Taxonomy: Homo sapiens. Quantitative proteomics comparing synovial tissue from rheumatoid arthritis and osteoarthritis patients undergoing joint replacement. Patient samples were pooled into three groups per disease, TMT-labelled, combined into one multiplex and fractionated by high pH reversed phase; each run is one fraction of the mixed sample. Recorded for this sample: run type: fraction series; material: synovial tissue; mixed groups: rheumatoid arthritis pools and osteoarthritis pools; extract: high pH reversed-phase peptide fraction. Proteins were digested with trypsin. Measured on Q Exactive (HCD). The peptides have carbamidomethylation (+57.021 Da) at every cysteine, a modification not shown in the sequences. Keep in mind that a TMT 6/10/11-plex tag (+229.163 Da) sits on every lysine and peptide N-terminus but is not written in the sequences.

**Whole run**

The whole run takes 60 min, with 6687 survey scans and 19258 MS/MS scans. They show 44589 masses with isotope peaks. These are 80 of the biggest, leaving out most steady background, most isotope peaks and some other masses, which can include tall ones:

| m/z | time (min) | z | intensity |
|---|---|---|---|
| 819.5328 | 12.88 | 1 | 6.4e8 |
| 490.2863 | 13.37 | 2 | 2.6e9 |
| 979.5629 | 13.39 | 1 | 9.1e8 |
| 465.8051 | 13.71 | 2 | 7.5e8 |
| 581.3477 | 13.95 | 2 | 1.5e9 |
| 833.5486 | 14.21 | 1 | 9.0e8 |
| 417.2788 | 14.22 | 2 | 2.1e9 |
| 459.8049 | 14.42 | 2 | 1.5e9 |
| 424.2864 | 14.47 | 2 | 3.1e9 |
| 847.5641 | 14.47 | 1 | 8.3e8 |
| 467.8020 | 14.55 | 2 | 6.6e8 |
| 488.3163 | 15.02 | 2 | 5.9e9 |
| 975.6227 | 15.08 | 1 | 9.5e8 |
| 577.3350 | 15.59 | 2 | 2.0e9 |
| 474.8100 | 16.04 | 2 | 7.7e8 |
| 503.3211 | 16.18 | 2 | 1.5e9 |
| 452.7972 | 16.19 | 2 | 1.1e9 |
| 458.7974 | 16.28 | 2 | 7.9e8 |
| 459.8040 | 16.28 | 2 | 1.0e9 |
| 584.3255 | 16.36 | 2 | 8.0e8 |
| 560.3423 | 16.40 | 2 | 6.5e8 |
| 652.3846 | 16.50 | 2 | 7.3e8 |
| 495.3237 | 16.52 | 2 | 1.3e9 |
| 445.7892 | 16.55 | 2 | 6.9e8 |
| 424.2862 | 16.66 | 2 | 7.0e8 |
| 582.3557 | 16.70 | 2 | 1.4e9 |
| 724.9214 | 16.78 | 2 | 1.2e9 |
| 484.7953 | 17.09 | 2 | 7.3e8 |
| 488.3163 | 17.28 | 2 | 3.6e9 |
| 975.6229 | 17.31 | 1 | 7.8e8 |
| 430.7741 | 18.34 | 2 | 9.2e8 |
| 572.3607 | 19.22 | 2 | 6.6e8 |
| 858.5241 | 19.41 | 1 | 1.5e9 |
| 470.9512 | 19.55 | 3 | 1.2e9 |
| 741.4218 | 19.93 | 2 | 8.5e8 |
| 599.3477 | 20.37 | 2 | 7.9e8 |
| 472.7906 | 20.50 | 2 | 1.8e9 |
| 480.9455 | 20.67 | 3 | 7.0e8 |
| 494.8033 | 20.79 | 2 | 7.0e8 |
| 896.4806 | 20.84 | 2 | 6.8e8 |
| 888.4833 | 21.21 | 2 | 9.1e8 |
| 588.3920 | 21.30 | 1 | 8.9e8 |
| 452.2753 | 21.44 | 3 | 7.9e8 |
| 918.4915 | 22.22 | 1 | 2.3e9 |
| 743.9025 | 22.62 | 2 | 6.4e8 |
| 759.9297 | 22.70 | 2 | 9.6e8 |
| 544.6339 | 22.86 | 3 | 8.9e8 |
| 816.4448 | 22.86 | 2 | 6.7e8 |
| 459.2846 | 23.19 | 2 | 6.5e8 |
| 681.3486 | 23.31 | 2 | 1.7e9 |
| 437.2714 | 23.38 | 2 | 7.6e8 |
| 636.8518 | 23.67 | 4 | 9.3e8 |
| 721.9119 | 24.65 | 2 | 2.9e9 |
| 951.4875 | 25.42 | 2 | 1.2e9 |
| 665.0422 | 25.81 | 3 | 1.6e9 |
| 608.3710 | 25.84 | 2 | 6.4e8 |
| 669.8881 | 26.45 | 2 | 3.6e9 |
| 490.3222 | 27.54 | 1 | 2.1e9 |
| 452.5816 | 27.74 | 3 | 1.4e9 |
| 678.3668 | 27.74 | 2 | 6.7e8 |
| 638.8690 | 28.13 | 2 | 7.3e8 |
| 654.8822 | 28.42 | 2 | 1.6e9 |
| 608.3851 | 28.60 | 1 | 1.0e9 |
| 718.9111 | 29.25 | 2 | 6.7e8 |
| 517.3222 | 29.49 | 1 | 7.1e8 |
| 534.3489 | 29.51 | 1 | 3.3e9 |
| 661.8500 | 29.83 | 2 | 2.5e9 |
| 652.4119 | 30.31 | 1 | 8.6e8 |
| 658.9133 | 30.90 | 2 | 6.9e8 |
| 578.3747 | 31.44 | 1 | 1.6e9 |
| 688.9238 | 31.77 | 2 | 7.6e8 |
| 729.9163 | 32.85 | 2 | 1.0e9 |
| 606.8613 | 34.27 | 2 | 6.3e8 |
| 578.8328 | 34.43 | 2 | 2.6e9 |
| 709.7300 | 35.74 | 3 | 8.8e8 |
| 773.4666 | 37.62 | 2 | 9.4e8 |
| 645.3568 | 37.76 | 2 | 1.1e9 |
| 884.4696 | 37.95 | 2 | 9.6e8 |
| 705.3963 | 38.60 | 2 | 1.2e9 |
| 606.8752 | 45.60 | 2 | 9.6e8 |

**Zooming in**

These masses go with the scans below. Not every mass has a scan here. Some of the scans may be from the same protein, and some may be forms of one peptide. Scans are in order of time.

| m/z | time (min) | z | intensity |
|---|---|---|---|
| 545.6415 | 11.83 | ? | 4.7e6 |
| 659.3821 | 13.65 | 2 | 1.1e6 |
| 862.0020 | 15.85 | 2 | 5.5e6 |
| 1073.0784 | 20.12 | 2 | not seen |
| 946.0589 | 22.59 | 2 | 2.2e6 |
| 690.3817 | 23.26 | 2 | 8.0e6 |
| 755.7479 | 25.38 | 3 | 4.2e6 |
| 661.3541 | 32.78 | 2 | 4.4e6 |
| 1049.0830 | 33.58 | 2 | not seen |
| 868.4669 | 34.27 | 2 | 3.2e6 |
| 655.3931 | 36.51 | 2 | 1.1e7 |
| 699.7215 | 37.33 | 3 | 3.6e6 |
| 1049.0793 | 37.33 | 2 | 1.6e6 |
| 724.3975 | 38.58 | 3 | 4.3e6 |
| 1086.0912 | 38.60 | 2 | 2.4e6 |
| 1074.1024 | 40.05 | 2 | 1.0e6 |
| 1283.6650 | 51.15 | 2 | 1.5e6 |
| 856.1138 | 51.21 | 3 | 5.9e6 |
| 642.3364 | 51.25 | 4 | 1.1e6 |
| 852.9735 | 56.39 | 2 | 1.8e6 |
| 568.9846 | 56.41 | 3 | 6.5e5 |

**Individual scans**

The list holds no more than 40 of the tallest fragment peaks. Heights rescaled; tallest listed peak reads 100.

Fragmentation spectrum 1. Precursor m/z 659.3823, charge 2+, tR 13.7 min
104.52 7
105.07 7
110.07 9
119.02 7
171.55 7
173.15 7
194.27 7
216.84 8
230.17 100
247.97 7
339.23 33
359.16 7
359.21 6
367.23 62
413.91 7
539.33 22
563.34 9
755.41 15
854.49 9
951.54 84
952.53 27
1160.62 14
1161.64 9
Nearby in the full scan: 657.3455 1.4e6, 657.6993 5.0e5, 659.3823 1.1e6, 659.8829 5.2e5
Top candidate: HPVSEYK (prob. 0.95)
Fragment annotation:
cleaved tag 230.17
y6 951.54
b1 367.23
a1 339.23
y2 539.33
y4 755.41
b3 563.34
y5 854.49
imm. H 110.07

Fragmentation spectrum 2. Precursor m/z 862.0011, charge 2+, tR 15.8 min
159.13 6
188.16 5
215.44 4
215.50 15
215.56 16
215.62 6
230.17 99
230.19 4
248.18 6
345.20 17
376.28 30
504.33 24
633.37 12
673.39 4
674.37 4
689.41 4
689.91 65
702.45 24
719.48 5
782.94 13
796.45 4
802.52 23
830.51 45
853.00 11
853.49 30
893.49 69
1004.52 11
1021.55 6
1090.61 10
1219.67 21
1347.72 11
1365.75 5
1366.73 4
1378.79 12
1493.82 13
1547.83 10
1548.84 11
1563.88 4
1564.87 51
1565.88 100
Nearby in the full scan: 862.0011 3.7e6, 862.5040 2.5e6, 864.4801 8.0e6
Top candidate: DKQPYEQK (prob. 0.99)
Fragment annotation:
cleaved tag 230.17
y5 893.49
y7++ 689.91
b3 830.51
p-NH3++ 853.49
y1 376.28
y2 504.33
b2 702.45
a3 802.52
b6 1219.67
b1 345.20
y3 633.37
y7 1378.79
b7 1347.72
p-H2O++ 853.00
y6-NH3 1004.52
b5 1090.61
y6 1021.55
b7++ 674.37

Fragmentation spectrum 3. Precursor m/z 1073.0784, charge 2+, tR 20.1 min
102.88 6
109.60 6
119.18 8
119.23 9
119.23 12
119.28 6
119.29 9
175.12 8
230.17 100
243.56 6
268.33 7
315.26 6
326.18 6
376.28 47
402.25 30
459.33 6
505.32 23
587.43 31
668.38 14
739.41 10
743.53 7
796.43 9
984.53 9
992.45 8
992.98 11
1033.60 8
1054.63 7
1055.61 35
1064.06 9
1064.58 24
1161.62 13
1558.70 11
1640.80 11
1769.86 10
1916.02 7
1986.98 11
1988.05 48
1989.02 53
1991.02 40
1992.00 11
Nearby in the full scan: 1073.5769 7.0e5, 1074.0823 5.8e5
Top candidate: KGVCEETSGAYEK (prob. 0.99)
Fragment annotation:
cleaved tag 230.17
y1 376.28
b1 587.43
p-NH3++ 1064.58
y2 505.32
y3 668.38
b6 1161.62
b11 1640.80
y12 1558.70
y4 739.41
b12 1769.86
y5 796.43
y7 984.53
p-H2O++ 1064.06
b3 743.53

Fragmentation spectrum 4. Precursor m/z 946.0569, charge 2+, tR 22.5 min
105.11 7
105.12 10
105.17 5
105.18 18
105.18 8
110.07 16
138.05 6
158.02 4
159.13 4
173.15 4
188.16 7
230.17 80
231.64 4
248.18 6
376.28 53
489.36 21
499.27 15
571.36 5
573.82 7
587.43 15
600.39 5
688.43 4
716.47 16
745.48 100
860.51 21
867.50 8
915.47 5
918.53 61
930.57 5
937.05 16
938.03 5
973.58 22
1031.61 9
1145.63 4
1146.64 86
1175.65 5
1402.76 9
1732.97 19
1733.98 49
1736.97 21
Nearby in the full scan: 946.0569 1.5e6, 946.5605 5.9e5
Top candidate: KESDLN(deam)GAQIK (prob. 0.99)
Fragment annotation:
y5 745.48
b6 1146.64
cleaved tag 230.17
b4 918.53
y1 376.28
y7 973.58
y2 489.36
y6 860.51
p-H2O++ 937.05
b2 716.47
b1 587.43
b9 1402.76
b5 1031.61
b6++ 573.82
y9 1175.65
y3-NH3 600.39

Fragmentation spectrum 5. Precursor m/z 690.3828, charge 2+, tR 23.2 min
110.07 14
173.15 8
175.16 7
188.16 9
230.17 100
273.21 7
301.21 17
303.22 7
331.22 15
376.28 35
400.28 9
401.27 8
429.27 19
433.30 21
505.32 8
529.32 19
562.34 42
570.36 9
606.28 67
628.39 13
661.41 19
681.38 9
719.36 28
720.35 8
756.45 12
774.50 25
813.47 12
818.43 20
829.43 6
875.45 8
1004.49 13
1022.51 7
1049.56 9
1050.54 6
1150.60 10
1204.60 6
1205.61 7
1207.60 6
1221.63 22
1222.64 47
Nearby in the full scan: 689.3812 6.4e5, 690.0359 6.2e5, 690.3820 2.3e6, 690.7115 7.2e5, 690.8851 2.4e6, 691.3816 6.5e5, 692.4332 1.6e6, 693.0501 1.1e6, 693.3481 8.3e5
Top candidate: TCDLVGEK (prob. 0.99)
Fragment annotation:
cleaved tag 230.17
b3 606.28
y3 562.34
y1 376.28
b4 719.36
y5 774.50
b5 818.43
y4 661.41
b1 331.22
b7 1004.49
y7 1049.56
p-H2O++ 681.38
y2 505.32
b6 875.45
a1 303.22

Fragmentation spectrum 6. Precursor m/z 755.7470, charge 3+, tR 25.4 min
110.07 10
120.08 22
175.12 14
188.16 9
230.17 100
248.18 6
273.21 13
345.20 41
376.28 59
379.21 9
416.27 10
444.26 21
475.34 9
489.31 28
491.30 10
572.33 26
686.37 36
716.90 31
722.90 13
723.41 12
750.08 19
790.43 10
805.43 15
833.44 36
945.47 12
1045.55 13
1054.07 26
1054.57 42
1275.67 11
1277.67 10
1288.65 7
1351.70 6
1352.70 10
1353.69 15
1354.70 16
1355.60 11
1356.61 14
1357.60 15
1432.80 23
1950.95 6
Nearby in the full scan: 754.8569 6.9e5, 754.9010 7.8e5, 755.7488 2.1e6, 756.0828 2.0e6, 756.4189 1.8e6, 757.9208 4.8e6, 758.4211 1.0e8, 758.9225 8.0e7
Top candidate: DVQNFPAATDEKDK (prob. 0.99)
Fragment annotation:
cleaved tag 230.17
y1 376.28
b1 345.20
b5 833.44
b4 686.37
y9++ 716.90
y4++ 489.31
b3 572.33
y9 1432.80
imm. F 120.08
b2 444.26
b13++ 945.47
y2 491.30
y10++ 790.43
a2 416.27
b10 1288.65

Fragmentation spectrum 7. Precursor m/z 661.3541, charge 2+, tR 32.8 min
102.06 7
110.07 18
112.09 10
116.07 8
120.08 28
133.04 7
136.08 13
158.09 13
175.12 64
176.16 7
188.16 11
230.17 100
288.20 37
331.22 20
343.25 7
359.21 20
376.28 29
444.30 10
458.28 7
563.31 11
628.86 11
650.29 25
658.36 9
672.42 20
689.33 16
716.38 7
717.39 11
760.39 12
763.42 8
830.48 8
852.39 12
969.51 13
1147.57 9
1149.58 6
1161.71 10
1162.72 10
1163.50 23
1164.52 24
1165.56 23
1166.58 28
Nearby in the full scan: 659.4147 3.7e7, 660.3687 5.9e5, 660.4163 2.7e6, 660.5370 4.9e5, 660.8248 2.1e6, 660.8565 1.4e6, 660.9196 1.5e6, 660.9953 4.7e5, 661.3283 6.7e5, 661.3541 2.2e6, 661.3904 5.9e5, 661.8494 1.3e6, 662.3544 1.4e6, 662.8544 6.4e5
Top candidate: TLLDSCLDR (prob. 0.98)
Fragment annotation:
cleaved tag 230.17
y1 175.12
y5 650.29
b4 672.42
b1 331.22
y1-NH3 158.09
imm. R-NH3 112.09
b2 444.30
imm. C(cam) 133.04

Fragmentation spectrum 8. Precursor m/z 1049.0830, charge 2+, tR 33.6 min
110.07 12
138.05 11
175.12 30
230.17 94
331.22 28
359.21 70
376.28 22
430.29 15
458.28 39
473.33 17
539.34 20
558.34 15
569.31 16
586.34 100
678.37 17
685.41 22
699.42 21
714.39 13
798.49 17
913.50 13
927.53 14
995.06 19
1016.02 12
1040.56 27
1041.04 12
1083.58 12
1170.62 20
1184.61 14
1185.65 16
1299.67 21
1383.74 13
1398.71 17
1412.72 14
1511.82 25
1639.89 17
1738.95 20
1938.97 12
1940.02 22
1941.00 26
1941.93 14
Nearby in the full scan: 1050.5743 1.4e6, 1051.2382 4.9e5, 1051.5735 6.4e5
Top candidate: NEIVVTDFHNHSVK (prob. 0.90)
Fragment annotation:
b3 586.34
cleaved tag 230.17
p-NH3++ 1040.56
y11 1511.82
y1 376.28
b4 685.41
y4 699.42
b10 1398.71
b3-NH3 569.31
a3 558.34
y10 1412.72
imm. H 110.07

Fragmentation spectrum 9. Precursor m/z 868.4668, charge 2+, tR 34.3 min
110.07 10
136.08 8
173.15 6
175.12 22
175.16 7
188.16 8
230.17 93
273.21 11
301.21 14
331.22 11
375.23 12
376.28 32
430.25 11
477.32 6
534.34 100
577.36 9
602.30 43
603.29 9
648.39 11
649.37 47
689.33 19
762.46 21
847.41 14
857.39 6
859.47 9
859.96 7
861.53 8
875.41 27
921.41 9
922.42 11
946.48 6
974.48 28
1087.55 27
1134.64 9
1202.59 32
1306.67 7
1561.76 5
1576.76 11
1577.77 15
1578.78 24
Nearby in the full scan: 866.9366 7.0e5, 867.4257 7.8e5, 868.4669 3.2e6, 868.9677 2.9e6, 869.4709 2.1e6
Top candidate: AEGDSWVLN(deam)GTK (prob. 0.99)
Fragment annotation:
y3 534.34
cleaved tag 230.17
y4 649.37
b4 602.30
b9 1202.59
y1 376.28
b7 974.48
b8 1087.55
b6 875.41
y5 762.46
b5 689.33
b1 301.21
a6 847.41
a1 273.21
b2 430.25
p-H2O++ 859.47
y8 1134.64
y6 861.53
p-NH3++ 859.96
y10 1306.67
b6-H2O 857.39
y2 477.32
a7 946.48

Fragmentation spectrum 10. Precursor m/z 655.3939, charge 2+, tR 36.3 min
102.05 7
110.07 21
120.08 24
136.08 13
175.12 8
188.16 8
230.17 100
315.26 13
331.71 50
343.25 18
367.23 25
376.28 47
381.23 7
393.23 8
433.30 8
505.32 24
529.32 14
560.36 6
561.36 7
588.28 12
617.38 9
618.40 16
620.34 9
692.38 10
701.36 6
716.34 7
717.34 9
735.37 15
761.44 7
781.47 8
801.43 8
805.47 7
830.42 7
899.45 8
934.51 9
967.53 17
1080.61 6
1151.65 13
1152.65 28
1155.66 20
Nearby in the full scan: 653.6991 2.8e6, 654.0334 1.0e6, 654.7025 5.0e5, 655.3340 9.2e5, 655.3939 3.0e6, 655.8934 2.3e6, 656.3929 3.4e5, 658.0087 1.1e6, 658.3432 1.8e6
Top candidate: IGEYLEK (prob. 0.99)
Fragment annotation:
cleaved tag 230.17
y1 376.28
y2 505.32
b1 343.25
y6 967.53
y3 618.40
b3 529.32
a1 315.26
imm. Y 136.08
b4 692.38
b6 934.51
y4 781.47
imm. E 102.05
b5 805.47

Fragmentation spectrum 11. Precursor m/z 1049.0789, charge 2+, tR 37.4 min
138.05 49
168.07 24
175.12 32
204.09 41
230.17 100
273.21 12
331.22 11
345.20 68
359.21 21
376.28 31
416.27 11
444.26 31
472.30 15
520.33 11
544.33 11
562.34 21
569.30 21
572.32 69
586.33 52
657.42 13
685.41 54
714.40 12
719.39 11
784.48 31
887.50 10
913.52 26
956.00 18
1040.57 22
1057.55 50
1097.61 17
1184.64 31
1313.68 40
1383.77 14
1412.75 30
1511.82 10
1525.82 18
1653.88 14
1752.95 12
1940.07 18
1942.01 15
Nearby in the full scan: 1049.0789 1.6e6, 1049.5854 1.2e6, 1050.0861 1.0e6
The same precursor as scan 8, but 4 min later. The peaks in common include scan 8's b3, b4, y1 and y11.
Top candidate: NEIVVTDFHNHSVK (prob. 0.90)
Fragment annotation:
cleaved tag 230.17
b4 685.41
b3 586.33
y9 1313.68
y1 376.28
b5 784.48
y10 1412.75
p-NH3++ 1040.57
y7 1097.61
y11 1511.82

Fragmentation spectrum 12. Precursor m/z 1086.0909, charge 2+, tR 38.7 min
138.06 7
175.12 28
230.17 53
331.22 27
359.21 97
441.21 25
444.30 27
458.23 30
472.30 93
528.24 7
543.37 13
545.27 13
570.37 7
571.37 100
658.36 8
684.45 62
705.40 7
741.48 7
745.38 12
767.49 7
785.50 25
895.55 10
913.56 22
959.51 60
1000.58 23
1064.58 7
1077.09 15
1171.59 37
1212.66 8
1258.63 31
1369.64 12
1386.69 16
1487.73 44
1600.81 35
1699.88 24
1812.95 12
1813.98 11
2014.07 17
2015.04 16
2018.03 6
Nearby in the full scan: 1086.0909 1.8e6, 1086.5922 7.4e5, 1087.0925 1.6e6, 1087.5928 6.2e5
Top candidate: EIVMTQSPPTLSLSPGER (prob. 0.90)
Fragment annotation:
b3 571.37
b1 359.21
b2 472.30
y9 959.51
cleaved tag 230.17
y15 1600.81
y4 458.23
y1 175.12
a2 444.30
a1 331.22
y4-NH3 441.21
y16 1699.88
p-H2O++ 1077.09
y5 545.27
a3 543.37
y7 745.38
y17 1812.95
b9 1212.66
y6 658.36
y5-NH3 528.24

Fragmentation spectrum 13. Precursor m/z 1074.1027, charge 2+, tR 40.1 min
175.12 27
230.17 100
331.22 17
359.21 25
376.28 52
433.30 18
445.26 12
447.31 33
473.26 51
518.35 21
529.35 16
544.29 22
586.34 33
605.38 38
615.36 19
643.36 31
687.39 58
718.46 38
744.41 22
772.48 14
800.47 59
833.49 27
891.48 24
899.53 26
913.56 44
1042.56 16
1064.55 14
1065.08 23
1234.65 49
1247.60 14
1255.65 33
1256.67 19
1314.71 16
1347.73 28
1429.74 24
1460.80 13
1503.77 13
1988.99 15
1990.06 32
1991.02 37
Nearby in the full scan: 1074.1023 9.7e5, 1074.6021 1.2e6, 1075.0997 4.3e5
Top candidate: GGELTLLGTQDDISAAK (prob. 0.99)
Fragment annotation:
cleaved tag 230.17
b6 800.47
b5 687.39
y1 376.28
b3 473.26
y10 1234.65
b7 913.56
y5 718.46
y4 605.38
b4 586.34
y2 447.31
y11 1347.73
y6 833.49
b12 1429.74
p-H2O++ 1065.08
y3 518.35
b11 1314.71
a6 772.48
a3 445.26

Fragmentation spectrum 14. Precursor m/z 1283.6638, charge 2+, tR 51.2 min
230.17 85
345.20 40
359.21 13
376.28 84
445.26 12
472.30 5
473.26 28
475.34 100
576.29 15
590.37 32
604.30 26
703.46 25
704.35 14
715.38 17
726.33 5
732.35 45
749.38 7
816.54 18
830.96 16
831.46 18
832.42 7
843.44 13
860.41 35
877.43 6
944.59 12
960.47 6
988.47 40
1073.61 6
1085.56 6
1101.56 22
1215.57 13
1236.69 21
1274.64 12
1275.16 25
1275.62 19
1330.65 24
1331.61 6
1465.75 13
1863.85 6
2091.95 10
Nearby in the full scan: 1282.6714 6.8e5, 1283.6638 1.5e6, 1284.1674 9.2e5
Top candidate: DQMQQQLNDYEQLLDVK (prob. 0.99)
Fragment annotation:
y2 475.34
cleaved tag 230.17
y1 376.28
b4 732.35
b6 988.47
b1 345.20
b5 860.41
y3 590.37
b2 473.26
b3 604.30
p-NH3++ 1275.16
y4 703.46
b9 1330.65
b7 1101.56
y8 1236.69
y5 816.54
a3 576.29
a4 704.35
y10 1465.75
b8 1215.57
a2 445.26
y6 944.59
p-H2O++ 1274.64
b15 2091.95
a5 832.42
b13 1863.85

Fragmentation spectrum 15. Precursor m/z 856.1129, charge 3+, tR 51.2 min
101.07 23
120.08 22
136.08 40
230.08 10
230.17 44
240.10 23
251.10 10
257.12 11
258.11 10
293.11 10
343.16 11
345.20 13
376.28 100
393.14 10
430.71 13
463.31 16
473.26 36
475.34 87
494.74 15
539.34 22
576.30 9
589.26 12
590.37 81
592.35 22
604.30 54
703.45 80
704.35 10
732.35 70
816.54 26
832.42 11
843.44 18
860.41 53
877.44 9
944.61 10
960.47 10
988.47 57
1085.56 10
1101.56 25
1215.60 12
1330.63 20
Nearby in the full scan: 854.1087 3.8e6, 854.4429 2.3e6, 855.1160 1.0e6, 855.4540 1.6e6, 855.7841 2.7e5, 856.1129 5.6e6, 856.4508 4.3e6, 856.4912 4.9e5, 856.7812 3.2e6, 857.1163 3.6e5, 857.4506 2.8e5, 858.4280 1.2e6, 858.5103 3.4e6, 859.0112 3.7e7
Same neutral mass as scan 14, in a different charge state and at about the same time. The peaks in common include scan 14's b7, b8, b9, y1, y2, y3, y4 and y5.
Top candidate: DQMQQQLNDYEQLLDVK (prob. 0.99)
Fragment annotation:
y1 376.28
y2 475.34
y3 590.37
y4 703.45
b4 732.35
b6 988.47
b3 604.30
b5 860.41
cleaved tag 230.17
imm. Y 136.08
b2 473.26
y5 816.54
b7 1101.56
int EQ-H2O 240.10
imm. Q 101.07
b9 1330.63
b1 345.20
b8 1215.60
int QQ 257.12
int LND 343.16
a5 832.42
a6 960.47
int ND 230.08
int YE 293.11
int NDY 393.14
int EQ 258.11
a3 576.30

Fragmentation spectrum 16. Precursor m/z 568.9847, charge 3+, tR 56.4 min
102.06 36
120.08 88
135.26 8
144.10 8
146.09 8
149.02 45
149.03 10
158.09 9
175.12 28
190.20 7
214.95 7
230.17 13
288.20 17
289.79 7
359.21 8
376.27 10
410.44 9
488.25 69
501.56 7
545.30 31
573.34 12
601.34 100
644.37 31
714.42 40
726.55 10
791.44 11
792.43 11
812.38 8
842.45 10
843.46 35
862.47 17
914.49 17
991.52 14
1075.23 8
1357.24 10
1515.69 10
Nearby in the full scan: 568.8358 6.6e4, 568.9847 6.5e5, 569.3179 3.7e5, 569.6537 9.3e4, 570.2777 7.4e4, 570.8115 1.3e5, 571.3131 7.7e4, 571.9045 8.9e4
Top candidate: EEIIEAFVQELR (prob. 0.99)
Fragment annotation:
b3 601.34
imm. F 120.08
b2 488.25
b4 714.42
imm. E 102.06
b5 843.46
y5 644.37
y4 545.30
y1 175.12
b6 914.49
y7 862.47
y2 288.20
y8 991.52
cleaved tag 230.17
a3 573.34
y6 791.44
y1-NH3 158.09
b1 359.21

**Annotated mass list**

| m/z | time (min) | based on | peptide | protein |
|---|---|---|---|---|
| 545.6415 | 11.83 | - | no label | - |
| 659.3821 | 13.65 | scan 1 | HPVSEYK | COLGALT1 |
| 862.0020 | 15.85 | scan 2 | DKQPYEQK | HMGB2 |
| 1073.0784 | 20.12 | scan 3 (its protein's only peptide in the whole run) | KGVCEETSGAYEK | AMBP (rests on one peptide) |
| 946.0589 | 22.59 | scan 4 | KESDLN(deam)GAQIK | LMNB1 |
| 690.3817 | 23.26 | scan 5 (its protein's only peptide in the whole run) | TCDLVGEK | M6PR (rests on one peptide) |
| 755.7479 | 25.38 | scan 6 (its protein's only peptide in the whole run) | DVQNFPAATDEKDK | DIAPH1 (rests on one peptide) |
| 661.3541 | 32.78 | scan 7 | TLLDSCLDR | CAND1 |
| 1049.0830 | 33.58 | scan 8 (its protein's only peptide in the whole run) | NEIVVTDFHNHSVK | TRIM3 (rests on one peptide) |
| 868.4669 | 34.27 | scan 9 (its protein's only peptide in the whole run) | AEGDSWVLN(deam)GTK | ACADS (rests on one peptide) |
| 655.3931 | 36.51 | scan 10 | IGEYLEK | CAND1 |
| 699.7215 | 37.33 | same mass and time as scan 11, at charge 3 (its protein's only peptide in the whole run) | NEIVVTDFHNHSVK | TRIM3 (rests on one peptide) |
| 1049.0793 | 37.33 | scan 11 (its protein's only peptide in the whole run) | NEIVVTDFHNHSVK | TRIM3 (rests on one peptide) |
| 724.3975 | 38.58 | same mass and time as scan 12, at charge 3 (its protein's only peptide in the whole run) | EIVMTQSPPTLSLSPGER | IGKV3-7 (rests on one peptide) |
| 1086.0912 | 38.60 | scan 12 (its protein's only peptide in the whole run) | EIVMTQSPPTLSLSPGER | IGKV3-7 (rests on one peptide) |
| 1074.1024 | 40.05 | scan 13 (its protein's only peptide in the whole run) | GGELTLLGTQDDISAAK | DTX3L (rests on one peptide) |
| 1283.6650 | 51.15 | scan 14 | DQMQQQLNDYEQLLDVK | LMNB1 |
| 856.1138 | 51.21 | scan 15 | DQMQQQLNDYEQLLDVK | LMNB1 |
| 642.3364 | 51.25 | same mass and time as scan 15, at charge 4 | DQMQQQLNDYEQLLDVK | LMNB1 |
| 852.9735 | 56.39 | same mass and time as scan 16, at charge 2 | EEIIEAFVQELR | VASP |
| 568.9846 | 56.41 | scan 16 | EEIIEAFVQELR | VASP |

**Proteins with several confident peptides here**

- Scans 4, 14 and 15: 2 peptides of Lamin-B1 (LMNB1, P20700). These scans cover residues 124-134 and 351-367 of its 586 residues.
- Scans 7 and 10: 2 peptides of Cullin-associated NEDD8-dissociated protein 1 (CAND1, Q86VP6). These scans cover residues 249-255 and 1091-1099 of its 1230 residues.